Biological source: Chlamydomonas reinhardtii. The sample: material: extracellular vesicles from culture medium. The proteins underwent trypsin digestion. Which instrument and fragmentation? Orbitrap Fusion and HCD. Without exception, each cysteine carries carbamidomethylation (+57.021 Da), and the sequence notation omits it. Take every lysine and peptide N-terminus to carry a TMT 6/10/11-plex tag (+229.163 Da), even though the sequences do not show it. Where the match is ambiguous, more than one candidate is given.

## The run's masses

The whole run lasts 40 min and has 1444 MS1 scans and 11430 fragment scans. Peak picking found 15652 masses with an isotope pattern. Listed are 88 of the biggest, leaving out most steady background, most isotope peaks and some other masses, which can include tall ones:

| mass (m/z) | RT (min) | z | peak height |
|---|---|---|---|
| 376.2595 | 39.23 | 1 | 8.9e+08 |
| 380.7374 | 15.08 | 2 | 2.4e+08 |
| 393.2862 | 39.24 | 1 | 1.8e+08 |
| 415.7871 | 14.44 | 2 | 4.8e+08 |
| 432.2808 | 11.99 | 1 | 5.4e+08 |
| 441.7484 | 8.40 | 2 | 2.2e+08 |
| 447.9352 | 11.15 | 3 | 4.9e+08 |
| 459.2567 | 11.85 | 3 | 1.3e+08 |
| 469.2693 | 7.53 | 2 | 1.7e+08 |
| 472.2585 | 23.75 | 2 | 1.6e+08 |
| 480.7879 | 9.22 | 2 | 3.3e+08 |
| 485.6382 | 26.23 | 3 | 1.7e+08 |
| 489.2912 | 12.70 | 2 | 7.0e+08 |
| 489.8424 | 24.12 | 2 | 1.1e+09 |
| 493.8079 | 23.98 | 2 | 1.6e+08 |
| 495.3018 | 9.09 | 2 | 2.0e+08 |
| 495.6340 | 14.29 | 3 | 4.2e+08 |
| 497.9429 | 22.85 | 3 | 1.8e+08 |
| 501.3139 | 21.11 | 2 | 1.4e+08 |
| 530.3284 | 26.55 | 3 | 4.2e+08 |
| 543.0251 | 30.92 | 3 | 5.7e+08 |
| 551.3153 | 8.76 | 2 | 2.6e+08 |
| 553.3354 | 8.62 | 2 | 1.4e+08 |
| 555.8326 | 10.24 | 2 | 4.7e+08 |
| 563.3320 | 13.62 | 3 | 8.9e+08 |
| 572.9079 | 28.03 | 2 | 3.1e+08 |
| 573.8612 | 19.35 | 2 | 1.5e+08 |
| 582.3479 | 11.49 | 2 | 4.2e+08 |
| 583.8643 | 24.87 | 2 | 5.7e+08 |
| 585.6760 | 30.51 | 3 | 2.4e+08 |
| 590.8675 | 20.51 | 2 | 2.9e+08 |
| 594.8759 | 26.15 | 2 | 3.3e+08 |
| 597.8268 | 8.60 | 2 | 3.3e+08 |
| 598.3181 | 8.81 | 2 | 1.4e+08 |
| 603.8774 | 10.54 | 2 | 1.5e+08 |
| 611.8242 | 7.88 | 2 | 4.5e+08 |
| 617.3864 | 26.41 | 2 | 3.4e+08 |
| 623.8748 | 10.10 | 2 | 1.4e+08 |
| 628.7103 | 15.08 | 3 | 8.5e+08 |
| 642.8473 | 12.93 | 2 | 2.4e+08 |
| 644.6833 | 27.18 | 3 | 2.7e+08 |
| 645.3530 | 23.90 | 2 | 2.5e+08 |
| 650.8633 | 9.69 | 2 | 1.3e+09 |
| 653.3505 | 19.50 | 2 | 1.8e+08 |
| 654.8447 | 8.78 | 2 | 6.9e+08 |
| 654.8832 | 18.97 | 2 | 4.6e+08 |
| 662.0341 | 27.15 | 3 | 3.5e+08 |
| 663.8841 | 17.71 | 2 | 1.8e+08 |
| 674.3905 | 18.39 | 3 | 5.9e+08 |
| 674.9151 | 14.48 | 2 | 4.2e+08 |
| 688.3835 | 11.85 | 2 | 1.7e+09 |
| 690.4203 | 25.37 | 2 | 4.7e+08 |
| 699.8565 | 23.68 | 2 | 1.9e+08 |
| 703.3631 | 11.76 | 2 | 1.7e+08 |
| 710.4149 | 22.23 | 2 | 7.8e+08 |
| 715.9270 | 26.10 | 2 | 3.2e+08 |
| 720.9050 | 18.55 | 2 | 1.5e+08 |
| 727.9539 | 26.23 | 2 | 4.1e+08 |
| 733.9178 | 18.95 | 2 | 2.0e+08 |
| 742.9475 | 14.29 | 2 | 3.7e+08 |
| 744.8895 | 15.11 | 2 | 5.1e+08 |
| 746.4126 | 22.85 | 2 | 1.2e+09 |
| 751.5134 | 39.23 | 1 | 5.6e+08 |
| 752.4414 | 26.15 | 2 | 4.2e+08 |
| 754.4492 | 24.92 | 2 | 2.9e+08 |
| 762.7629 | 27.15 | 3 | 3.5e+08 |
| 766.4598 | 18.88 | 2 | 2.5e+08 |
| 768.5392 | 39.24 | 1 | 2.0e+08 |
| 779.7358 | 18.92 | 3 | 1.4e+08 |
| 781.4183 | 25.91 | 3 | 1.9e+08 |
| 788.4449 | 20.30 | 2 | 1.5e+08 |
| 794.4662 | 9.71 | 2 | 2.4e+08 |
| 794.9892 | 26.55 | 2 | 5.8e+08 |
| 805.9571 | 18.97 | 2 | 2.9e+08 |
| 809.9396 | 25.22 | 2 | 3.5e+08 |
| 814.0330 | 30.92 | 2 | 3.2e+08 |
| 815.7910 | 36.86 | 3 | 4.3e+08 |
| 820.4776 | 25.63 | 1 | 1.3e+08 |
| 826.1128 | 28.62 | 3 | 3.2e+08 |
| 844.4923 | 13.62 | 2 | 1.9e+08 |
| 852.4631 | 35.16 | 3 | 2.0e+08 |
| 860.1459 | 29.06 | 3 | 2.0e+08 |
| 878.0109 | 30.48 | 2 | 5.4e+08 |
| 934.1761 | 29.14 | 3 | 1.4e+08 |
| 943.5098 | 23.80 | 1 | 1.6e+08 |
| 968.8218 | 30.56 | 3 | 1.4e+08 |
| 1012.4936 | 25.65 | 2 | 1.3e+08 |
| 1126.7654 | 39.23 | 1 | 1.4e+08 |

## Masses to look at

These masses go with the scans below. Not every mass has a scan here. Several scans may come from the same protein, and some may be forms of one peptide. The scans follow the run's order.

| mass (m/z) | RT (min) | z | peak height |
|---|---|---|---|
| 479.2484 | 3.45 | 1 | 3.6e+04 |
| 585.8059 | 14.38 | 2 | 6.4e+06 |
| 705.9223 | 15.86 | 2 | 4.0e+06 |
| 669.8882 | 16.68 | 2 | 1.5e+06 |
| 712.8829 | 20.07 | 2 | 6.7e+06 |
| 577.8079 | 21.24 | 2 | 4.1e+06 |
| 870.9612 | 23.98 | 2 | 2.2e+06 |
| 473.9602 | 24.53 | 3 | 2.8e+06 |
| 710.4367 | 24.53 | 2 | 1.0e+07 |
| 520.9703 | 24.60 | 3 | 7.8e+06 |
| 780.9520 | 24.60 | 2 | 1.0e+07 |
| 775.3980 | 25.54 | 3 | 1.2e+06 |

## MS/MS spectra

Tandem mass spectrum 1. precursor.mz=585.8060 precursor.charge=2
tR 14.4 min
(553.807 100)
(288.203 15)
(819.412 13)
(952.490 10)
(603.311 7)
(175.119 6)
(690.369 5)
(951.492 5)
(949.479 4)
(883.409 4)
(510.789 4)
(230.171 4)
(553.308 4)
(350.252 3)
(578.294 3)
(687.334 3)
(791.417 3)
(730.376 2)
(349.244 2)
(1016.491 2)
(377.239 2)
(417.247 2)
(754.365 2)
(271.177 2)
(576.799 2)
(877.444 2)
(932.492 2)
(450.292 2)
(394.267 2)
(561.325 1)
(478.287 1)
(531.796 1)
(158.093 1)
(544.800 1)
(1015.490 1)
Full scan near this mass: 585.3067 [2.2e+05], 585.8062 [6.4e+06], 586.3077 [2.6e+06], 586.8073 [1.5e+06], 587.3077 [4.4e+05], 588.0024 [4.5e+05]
Ions assigned: 175.119 y1; 288.203 y2; 417.247 y3; 377.239 b1; 478.287 b2; 754.365 b4; 883.409 b5; 158.093 y1-NH3; 271.177 y2-NH3; 730.376 y6-CH4SO; 561.325 b3-CH4SO; 690.369 b4-CH4SO; 819.412 b5-CH4SO; 932.492 b6-CH4SO; 349.244 a1; 450.292 a2; 553.807 precursor-CH4SO++; 576.799 precursor-H2O++; 230.171 cleaved tag
First choice: FTM(ox)EEIR (confident)
Source protein: Elongation factor Tu, chloroplastic (CHLRE_12g516200v5, A8JHX9)

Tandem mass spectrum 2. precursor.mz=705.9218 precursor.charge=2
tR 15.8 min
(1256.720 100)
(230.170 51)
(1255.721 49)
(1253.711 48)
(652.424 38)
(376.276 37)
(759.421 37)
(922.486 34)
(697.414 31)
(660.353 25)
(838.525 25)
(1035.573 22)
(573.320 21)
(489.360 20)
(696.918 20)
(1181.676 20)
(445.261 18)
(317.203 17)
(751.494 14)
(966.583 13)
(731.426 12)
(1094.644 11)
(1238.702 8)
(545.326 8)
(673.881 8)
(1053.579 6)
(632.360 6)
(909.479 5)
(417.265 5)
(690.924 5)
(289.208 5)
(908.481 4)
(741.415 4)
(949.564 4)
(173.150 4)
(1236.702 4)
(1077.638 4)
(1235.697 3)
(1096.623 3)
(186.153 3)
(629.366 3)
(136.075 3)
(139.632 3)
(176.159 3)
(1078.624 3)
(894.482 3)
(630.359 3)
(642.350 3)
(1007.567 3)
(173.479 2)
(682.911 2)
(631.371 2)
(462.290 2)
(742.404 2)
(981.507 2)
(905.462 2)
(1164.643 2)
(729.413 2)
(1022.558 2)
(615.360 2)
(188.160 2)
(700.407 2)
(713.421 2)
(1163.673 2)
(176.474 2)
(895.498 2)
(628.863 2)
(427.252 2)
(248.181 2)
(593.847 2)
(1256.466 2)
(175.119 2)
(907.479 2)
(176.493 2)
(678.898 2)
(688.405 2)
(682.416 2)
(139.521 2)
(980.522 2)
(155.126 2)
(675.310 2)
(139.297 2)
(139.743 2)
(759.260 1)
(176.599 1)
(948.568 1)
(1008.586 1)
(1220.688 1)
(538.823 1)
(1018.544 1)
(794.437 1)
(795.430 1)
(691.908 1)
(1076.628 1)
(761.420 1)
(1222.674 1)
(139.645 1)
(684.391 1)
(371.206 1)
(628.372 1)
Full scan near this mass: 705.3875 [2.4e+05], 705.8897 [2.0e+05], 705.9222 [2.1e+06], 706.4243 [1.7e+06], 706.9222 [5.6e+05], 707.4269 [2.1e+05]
Ions assigned: 376.276 y1; 489.360 y2; 652.424 y3; 751.494 y4; 838.525 y5; 966.583 y6; 1094.644 y7; 317.203 b1; 445.261 b2; 573.320 b3; 660.353 b4; 759.421 b5; 922.486 b6; 1035.573 b7; 948.568 y6-H2O; 949.564 y6-NH3; 1076.628 y7-H2O; 538.823 y7-H2O++; 427.252 b2-H2O; 741.415 b5-H2O; 905.462 b6-NH3; 1018.544 b7-NH3; 289.208 a1; 417.265 a2; 545.326 a3; 632.360 a4; 731.426 a5; 696.918 precursor-H2O++; 697.414 precursor-NH3++; 136.075 imm Y; 230.170 cleaved tag
First choice: SQQSVYLK (confident)
Source protein: Glucose-6-phosphate isomerase (CHLRE_03g175400v5, A8IE23)

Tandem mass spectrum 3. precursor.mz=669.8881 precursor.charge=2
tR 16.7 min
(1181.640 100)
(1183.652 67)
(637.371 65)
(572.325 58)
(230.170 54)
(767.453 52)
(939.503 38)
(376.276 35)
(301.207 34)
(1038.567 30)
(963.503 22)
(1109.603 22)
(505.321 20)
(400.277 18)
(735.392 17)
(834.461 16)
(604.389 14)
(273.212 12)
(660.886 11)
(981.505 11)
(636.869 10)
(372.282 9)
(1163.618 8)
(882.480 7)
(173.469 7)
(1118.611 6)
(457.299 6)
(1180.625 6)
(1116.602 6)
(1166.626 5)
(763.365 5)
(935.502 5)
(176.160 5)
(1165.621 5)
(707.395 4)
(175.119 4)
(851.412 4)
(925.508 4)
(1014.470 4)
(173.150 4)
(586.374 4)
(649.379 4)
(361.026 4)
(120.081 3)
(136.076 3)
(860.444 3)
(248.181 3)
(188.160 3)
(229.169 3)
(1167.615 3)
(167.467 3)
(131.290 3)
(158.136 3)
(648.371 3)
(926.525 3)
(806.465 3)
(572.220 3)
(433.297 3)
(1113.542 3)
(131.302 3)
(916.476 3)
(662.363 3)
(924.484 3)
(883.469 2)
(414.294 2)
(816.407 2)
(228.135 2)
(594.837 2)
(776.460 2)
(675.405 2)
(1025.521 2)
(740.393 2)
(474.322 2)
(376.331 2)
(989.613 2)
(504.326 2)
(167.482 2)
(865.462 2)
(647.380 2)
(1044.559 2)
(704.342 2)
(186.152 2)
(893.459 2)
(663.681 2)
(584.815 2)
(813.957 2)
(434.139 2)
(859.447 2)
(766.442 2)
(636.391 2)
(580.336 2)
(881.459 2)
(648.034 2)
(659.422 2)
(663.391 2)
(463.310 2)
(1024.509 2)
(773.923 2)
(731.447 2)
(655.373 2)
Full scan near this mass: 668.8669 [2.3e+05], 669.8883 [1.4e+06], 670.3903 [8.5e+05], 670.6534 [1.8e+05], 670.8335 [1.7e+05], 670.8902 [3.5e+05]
Ions assigned: 376.276 y1; 505.321 y2; 604.389 y3; 767.453 y4; 882.480 y5; 939.503 y6; 1038.567 y7; 301.207 b1; 400.277 b2; 457.299 b3; 572.325 b4; 735.392 b5; 834.461 b6; 963.503 b7; 586.374 y3-H2O; 865.462 y5-NH3; 273.212 a1; 372.282 a2; 707.395 a5; 806.465 a6; 935.502 a7; 660.886 precursor-H2O++; 136.076 imm Y; 230.170 cleaved tag
First choice: AVGDYVEK (confident)
Source protein: Peptidase A1 domain-containing protein (CHLRE_01g051950v5, A0A2K3E854)

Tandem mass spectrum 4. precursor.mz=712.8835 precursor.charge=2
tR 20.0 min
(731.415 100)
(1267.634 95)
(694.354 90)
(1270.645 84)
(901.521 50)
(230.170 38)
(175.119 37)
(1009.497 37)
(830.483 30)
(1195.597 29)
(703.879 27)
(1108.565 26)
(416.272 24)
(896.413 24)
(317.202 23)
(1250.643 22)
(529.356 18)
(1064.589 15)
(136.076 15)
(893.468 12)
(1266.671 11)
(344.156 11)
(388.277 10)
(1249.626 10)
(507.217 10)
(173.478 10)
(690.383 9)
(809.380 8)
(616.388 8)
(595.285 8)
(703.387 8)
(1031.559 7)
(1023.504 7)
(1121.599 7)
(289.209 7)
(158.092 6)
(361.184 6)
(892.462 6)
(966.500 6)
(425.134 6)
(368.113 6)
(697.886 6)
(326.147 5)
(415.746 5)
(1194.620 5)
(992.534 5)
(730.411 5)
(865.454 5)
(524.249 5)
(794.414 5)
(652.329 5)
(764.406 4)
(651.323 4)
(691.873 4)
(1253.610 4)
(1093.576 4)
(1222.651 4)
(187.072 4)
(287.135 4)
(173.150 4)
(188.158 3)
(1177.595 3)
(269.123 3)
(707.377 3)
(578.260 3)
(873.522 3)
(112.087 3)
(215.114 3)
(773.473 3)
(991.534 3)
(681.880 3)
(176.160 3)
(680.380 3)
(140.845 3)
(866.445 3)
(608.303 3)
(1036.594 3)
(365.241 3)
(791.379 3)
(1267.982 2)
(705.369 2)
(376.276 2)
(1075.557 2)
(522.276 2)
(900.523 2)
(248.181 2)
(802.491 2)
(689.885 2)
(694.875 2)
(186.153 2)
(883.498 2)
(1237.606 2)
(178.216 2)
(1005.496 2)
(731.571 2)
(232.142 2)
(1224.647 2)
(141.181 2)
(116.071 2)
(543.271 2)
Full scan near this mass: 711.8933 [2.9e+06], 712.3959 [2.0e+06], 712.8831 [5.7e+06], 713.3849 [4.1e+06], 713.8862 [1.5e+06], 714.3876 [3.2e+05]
Ions assigned: 175.119 y1; 361.184 y3; 524.249 y4; 595.285 y5; 694.354 y6; 809.380 y7; 896.413 y8; 1009.497 y9; 1108.565 y10; 317.202 b1; 416.272 b2; 529.356 b3; 616.388 b4; 731.415 b5; 830.483 b6; 901.521 b7; 1064.589 b8; 1121.599 b9; 1250.643 b10; 158.092 y1-NH3; 287.135 y2-NH3; 344.156 y3-NH3; 507.217 y4-NH3; 578.260 y5-NH3; 289.209 a1; 388.277 a2; 802.491 a6; 873.522 a7; 1036.594 a8; 1222.651 a10; 703.879 precursor-H2O++; 187.072 int(GE); 112.087 imm R-NH3; 136.076 imm Y; 230.170 cleaved tag
First choice: SVLSDVAYGER (confident)
Source protein: SAM domain-containing protein (CHLRE_10g419950v5, A0A2K3D937)

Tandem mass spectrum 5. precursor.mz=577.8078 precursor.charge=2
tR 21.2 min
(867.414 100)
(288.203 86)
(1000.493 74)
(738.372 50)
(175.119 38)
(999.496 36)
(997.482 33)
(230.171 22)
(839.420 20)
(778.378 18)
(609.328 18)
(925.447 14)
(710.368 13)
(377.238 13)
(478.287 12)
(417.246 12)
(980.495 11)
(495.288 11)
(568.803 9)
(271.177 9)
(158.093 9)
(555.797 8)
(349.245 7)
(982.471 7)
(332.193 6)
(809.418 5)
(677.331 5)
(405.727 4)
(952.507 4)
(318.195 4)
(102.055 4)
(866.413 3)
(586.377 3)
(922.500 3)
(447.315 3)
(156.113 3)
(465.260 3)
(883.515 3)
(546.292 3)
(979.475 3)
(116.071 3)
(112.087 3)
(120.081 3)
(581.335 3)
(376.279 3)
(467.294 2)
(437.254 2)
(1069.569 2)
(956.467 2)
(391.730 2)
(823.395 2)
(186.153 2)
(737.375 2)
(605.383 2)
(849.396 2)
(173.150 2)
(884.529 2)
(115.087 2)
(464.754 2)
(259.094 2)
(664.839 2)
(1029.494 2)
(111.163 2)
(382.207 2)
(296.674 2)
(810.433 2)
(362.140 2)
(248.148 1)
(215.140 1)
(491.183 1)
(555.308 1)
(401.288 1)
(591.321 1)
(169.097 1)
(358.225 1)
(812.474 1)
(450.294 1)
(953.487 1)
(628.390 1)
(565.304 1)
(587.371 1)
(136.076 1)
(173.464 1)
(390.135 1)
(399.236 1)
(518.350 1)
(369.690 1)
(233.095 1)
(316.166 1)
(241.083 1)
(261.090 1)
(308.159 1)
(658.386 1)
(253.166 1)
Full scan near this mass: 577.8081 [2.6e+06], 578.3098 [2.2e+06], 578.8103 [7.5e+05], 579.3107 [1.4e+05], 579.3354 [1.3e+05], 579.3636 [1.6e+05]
Relative to scan 1, the neutral mass is about 16.00 Da lighter. Recurring here: scan 1's b1, b2, y1, y2 and y3. Shifted by that mass: that scan's b4 to 738.372, b5 to 867.414.
Ions assigned: 175.119 y1; 288.203 y2; 417.246 y3; 546.292 y4; 677.331 y5; 778.378 y6; 377.238 b1; 478.287 b2; 609.328 b3; 738.372 b4; 867.414 b5; 980.495 b6; 158.093 y1-NH3; 271.177 y2-NH3; 399.236 y3-H2O; 591.321 b3-H2O; 849.396 b5-H2O; 349.245 a1; 450.294 a2; 581.335 a3; 839.420 a5; 952.507 a6; 568.803 precursor-H2O++; 233.095 int(TM); 241.083 int(EE-H2O); 259.094 int(EE); 261.090 int(ME); 362.140 int(TME); 390.135 int(MEE); 491.183 int(TMEE); 102.055 imm E; 112.087 imm R-NH3; 120.081 imm F; 230.171 cleaved tag
First choice: FTMEEIR (confident)
Source protein: Elongation factor Tu, chloroplastic (CHLRE_12g516200v5, A8JHX9)

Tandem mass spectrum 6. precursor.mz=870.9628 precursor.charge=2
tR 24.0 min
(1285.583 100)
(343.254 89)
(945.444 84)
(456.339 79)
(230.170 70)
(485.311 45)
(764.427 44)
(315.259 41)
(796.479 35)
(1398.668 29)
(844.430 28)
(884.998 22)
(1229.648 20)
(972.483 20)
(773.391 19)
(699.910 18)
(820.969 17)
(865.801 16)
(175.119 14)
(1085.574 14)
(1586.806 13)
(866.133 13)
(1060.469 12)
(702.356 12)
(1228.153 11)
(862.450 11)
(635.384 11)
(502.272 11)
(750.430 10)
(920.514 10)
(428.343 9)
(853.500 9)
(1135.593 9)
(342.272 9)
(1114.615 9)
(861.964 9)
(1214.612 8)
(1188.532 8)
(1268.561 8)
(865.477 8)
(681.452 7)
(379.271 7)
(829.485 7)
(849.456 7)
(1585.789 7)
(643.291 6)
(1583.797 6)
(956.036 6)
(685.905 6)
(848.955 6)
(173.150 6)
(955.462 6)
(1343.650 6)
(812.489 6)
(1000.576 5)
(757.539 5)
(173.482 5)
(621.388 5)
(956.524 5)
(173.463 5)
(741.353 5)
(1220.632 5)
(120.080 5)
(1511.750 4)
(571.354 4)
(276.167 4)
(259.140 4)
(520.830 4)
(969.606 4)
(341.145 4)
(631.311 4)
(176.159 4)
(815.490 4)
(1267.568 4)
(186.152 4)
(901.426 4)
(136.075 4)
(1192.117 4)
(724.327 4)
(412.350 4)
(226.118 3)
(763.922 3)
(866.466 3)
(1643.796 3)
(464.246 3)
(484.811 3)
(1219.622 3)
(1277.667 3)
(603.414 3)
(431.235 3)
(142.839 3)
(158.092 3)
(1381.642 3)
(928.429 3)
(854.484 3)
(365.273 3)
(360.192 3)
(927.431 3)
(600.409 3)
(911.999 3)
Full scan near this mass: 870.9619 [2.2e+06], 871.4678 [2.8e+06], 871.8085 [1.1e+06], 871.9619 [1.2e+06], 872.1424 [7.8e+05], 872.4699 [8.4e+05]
Ions assigned: 175.119 y1; 276.167 y2; 464.246 y4; 741.353 y6; 945.444 y8; 1060.469 y9; 1188.532 y10; 1285.583 y11; 643.291 y11++; 1398.668 y12; 343.254 b1; 456.339 b2; 681.452 b4; 796.479 b5; 853.500 b6; 1000.576 b7; 1114.615 b8; 1277.667 b9; 158.092 y1-NH3; 259.140 y2-NH3; 360.192 y3-NH3; 724.327 y6-NH3; 927.431 y8-H2O; 1267.568 y11-H2O; 1268.561 y11-NH3; 1381.642 y12-NH3; 315.259 a1; 428.343 a2; 861.964 precursor-H2O++; 862.450 precursor-NH3++; 226.118 int(PQ); 341.145 int(PQD); 120.080 imm F; 136.075 imm Y; 230.170 cleaved tag; 928.429 y8-H2O isotope
First choice: ILPQDGFNYSTTR (confident)
Source protein: Glucose-6-phosphate isomerase (CHLRE_03g175400v5, A8IE23)
Likely co-fragmented peptide: IGKPDATQEELQAAAEAANAR/3 at m/z 871.47, with 431.235 y4; 502.272 y5; 702.356 y7; 757.539 b3; 773.391 y8; 844.430 y9; 972.483 y10; 1085.574 y11; 1214.612 y12; 1343.650 y13; 1643.796 y16

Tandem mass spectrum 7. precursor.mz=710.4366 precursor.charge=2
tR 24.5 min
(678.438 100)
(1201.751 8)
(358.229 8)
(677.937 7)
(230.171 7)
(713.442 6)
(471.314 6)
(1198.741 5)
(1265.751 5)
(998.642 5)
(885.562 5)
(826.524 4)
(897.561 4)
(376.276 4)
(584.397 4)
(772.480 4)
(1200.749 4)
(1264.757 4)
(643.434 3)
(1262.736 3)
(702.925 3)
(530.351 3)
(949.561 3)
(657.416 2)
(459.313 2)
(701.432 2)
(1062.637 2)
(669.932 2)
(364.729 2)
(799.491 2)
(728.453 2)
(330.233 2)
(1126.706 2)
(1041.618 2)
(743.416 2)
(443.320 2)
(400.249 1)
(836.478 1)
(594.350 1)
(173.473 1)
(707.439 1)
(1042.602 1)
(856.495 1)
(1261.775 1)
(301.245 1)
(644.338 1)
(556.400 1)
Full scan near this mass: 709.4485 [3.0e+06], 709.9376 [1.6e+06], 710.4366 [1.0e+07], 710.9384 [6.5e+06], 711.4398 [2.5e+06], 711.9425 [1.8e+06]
Ions assigned: 376.276 y1; 594.350 y3; 707.439 y4; 836.478 y5; 949.561 y6; 1062.637 y7; 358.229 b1; 471.314 b2; 584.397 b3; 713.442 b4; 826.524 b5; 897.561 b6; 459.313 y2-CH4SO; 530.351 y3-CH4SO; 643.434 y4-CH4SO; 772.480 y5-CH4SO; 885.562 y6-CH4SO; 998.642 y7-CH4SO; 330.233 a1; 443.320 a2; 556.400 a3; 678.438 precursor-CH4SO++; 701.432 precursor-H2O++; 230.171 cleaved tag
First choice: QIIELAM(ox)K (confident)
Source protein: Elongation factor Tu, chloroplastic (CHLRE_12g516200v5, A8JHX9)

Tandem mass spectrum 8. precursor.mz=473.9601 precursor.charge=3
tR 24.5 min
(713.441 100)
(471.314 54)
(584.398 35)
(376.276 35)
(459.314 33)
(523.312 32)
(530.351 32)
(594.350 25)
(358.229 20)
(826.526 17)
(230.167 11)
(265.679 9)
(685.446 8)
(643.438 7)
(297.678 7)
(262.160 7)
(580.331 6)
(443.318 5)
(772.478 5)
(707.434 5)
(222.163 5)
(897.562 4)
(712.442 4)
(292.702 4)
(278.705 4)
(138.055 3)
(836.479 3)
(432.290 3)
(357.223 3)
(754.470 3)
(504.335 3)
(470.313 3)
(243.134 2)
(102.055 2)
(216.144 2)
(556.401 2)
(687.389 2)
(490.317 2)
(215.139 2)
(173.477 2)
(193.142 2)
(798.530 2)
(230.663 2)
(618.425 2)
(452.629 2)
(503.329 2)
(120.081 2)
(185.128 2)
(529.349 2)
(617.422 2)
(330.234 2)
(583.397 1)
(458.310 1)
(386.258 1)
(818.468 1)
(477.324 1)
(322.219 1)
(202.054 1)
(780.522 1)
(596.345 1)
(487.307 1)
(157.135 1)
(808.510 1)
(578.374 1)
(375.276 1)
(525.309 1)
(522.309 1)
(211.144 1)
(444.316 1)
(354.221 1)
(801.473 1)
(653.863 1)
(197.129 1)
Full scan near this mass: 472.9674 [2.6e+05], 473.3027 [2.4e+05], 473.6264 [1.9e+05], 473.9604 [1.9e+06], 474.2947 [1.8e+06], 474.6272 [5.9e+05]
The same neutral mass as scan 7, at another charge and at about the same time. Shared peaks include scan 7's b3, b4, b5, b6, y1, y3, y4 and y5.
Ions assigned: 376.276 y1; 523.312 y2; 262.160 y2++; 594.350 y3; 297.678 y3++; 707.434 y4; 354.221 y4++; 836.479 y5; 358.229 b1; 471.314 b2; 584.398 b3; 713.441 b4; 826.526 b5; 897.562 b6; 459.314 y2-CH4SO; 530.351 y3-CH4SO; 265.679 y3-CH4SO++; 643.438 y4-CH4SO; 322.219 y4-CH4SO++; 772.478 y5-CH4SO; 818.468 y5-H2O; 808.510 b5-H2O; 330.234 a1; 443.318 a2; 556.401 a3; 685.446 a4; 798.530 a5; 452.629 precursor-CH4SO+++; 157.135 int(LA-CO); 185.128 int(LA); 215.139 int(IE-CO); 243.134 int(IE); 102.055 imm E
First choice: QIIELAM(ox)K (confident)
Source protein: Elongation factor Tu, chloroplastic (CHLRE_12g516200v5, A8JHX9)

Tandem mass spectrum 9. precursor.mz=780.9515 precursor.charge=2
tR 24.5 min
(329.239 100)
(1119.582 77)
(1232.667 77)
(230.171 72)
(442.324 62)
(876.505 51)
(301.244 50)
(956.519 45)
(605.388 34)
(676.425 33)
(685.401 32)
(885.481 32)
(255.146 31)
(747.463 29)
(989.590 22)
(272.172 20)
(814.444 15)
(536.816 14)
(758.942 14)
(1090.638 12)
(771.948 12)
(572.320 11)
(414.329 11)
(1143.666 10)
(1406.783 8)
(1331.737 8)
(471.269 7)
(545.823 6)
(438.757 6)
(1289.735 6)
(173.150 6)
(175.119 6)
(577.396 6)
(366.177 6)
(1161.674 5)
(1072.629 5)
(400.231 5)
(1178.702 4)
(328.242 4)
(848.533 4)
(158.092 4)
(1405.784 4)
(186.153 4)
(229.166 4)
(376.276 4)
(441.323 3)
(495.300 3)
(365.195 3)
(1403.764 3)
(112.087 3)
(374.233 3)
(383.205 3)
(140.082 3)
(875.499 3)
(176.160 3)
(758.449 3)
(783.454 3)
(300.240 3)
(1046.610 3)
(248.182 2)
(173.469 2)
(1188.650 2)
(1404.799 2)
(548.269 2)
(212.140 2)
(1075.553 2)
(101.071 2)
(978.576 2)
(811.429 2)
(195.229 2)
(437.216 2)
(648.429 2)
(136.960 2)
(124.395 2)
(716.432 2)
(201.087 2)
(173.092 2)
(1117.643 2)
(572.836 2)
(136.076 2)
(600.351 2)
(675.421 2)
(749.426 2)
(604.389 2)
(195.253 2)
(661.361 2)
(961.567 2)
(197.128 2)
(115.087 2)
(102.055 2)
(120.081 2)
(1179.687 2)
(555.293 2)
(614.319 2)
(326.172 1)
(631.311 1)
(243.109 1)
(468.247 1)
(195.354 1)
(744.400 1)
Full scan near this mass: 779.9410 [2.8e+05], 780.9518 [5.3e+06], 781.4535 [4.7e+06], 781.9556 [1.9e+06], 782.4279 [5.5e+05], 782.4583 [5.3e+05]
Ions assigned: 175.119 y1; 272.172 y2; 400.231 y3; 471.269 y4; 572.320 y5; 685.401 y6; 814.444 y7; 885.481 y8; 956.519 y9; 1119.582 y10; 1232.667 y11; 329.239 b1; 442.324 b2; 605.388 b3; 676.425 b4; 747.463 b5; 876.505 b6; 989.590 b7; 1090.638 b8; 1161.674 b9; 1289.735 b10; 158.092 y1-NH3; 255.146 y2-NH3; 383.205 y3-NH3; 555.293 y5-NH3; 1072.629 b8-H2O; 1143.666 b9-H2O; 301.244 a1; 414.329 a2; 577.396 a3; 648.429 a4; 771.948 precursor-H2O++; 173.092 int(TA); 201.087 int(AE); 101.071 imm Q; 102.055 imm E; 112.087 imm R-NH3; 136.076 imm Y; 230.171 cleaved tag
First choice: VIYAAELTAQPR (confident)
Source protein: Elongation factor Tu, chloroplastic (CHLRE_12g516200v5, A8JHX9)

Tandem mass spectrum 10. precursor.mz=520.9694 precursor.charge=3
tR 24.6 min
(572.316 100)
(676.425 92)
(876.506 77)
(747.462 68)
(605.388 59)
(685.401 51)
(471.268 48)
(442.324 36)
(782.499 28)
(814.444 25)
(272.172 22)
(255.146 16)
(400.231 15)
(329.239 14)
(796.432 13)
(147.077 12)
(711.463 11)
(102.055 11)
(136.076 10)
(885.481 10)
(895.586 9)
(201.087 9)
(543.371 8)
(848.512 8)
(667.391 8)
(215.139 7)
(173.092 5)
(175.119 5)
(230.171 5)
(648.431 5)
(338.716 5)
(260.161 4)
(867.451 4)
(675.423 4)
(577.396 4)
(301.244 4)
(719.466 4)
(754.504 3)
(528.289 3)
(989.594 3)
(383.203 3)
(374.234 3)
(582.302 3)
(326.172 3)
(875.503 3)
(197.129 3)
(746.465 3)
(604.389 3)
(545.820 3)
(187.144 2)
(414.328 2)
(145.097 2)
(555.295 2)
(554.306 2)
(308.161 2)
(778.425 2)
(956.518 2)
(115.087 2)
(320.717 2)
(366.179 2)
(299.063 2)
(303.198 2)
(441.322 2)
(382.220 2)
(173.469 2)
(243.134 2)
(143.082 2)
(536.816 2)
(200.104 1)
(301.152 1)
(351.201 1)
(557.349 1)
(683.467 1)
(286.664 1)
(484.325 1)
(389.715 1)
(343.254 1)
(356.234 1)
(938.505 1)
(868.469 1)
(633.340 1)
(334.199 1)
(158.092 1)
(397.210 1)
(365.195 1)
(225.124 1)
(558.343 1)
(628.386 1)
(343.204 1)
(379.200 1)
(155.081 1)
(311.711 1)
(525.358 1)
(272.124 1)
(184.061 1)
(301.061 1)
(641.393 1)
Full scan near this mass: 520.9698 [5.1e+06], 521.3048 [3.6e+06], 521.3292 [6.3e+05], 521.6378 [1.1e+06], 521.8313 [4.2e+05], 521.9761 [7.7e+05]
Same neutral mass as scan 9, at another charge and at about the same time. Shared peaks include that scan's y2, y3, y4, y5, y6, y7, y8 and y9.
Ions assigned: 175.119 y1; 272.172 y2; 400.231 y3; 471.268 y4; 572.316 y5; 286.664 y5++; 685.401 y6; 343.204 y6++; 814.444 y7; 885.481 y8; 956.518 y9; 329.239 b1; 442.324 b2; 605.388 b3; 676.425 b4; 747.462 b5; 876.506 b6; 989.594 b7; 158.092 y1-NH3; 255.146 y2-NH3; 382.220 y3-H2O; 383.203 y3-NH3; 554.306 y5-H2O; 555.295 y5-NH3; 667.391 y6-H2O; 334.199 y6-H2O++; 796.432 y7-H2O; 938.505 y9-H2O; 301.244 a1; 414.328 a2; 577.396 a3; 648.431 a4; 719.466 a5; 848.512 a6; 115.087 int(AA-CO); 143.082 int(AA); 145.097 int(TA-CO); 155.081 int(TA-H2O); 173.092 int(TA); 187.144 int(LT-CO); 197.129 int(LT-H2O); 200.104 int(AQ); 201.087 int(AE); 215.139 int(LT); 225.124 int(EL-H2O); 243.134 int(EL); 272.124 int(AAE); 301.152 int(TAQ); 102.055 imm E; 136.076 imm Y; 230.171 cleaved tag
First choice: VIYAAELTAQPR (confident)
Source protein: Elongation factor Tu, chloroplastic (CHLRE_12g516200v5, A8JHX9)

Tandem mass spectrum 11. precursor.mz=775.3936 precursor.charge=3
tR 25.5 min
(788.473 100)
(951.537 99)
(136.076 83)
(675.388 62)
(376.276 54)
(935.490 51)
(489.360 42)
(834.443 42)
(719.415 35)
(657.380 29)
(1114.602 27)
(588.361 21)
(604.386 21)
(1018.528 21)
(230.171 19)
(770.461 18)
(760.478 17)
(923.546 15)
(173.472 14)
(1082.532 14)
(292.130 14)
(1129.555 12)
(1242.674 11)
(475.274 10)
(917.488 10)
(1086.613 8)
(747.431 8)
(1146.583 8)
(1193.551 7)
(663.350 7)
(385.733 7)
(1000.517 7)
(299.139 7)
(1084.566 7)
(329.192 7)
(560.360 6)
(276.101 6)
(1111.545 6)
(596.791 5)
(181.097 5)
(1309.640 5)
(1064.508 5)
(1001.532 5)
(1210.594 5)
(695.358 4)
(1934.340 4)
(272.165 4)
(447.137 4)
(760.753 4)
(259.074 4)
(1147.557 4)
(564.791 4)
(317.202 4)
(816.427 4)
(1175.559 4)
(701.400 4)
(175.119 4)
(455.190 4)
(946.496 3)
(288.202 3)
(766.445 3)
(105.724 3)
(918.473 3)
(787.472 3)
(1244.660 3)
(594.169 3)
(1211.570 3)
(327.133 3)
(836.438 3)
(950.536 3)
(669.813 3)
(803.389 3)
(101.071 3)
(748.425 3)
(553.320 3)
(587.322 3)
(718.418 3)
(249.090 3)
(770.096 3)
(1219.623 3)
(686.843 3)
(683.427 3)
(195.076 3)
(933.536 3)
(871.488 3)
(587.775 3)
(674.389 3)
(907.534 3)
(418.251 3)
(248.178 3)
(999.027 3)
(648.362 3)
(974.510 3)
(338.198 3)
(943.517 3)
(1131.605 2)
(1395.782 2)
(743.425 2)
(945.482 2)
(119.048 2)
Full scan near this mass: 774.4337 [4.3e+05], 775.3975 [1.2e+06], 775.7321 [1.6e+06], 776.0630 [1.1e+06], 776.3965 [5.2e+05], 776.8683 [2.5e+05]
Ions assigned: 376.276 y1; 489.360 y2; 604.386 y3; 719.415 y4; 834.443 y5; 935.490 y6; 1082.532 y7; 1210.594 y8; 317.202 b1; 418.251 b2; 475.274 b3; 588.361 b4; 675.388 b5; 788.473 b6; 951.537 b7; 1114.602 b8; 701.400 y4-H2O; 816.427 y5-H2O; 917.488 y6-H2O; 918.473 y6-NH3; 1018.528 y7-CH4SO; 1064.508 y7-H2O; 1146.583 y8-CH4SO; 1193.551 y8-NH3; 596.791 y8-H2O++; 657.380 b5-H2O; 770.461 b6-H2O; 933.536 b7-H2O; 560.360 a4; 760.478 a6; 923.546 a7; 1086.613 a8; 249.090 int(M(ox)T); 276.101 int(QM(ox)); 292.130 int(YQ); 299.139 int(YY-CO); 327.133 int(YY); 447.137 int(TDDD); 101.071 imm Q; 136.076 imm Y; 230.171 cleaved tag
First choice: STGISLYYQM(ox)TDDDLK (confident)
Source protein: Elongation factor Tu, chloroplastic (CHLRE_12g516200v5, A8JHX9)

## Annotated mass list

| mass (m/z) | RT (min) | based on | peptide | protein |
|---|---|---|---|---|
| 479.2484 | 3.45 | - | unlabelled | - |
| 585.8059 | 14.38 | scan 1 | FTM(ox)EEIR | Elongation factor Tu, chloroplastic (A8JHX9) |
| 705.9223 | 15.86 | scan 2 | SQQSVYLK | Glucose-6-phosphate isomerase (A8IE23) |
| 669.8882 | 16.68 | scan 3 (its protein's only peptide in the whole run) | AVGDYVEK | Peptidase A1 domain-containing protein (A0A2K3E854) (rests on one peptide) |
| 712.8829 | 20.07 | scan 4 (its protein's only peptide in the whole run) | SVLSDVAYGER | SAM domain-containing protein (A0A2K3D937) (rests on one peptide) |
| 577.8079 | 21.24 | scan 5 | FTMEEIR | Elongation factor Tu, chloroplastic (A8JHX9) |
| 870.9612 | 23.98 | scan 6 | ILPQDGFNYSTTR | Glucose-6-phosphate isomerase (A8IE23) |
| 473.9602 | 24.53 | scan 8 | QIIELAM(ox)K | Elongation factor Tu, chloroplastic (A8JHX9) |
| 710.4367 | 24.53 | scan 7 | QIIELAM(ox)K | Elongation factor Tu, chloroplastic (A8JHX9) |
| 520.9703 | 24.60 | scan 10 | VIYAAELTAQPR | Elongation factor Tu, chloroplastic (A8JHX9) |
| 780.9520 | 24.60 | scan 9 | VIYAAELTAQPR | Elongation factor Tu, chloroplastic (A8JHX9) |
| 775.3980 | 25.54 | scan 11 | STGISLYYQM(ox)TDDDLK | Elongation factor Tu, chloroplastic (A8JHX9) |

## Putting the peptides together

- Scans 1, 5, 7, 8, 9, 10 and 11: 4 peptides of Elongation factor Tu, chloroplastic (CHLRE_12g516200v5, A8JHX9). These scans cover residues 4-10, 72-87, 281-288 and 715-726 of its 845 residues.
- Scans 2 and 6: 2 peptides of Glucose-6-phosphate isomerase (CHLRE_03g175400v5, A8IE23). These scans cover residues 481-488 and 604-616 of its 646 residues.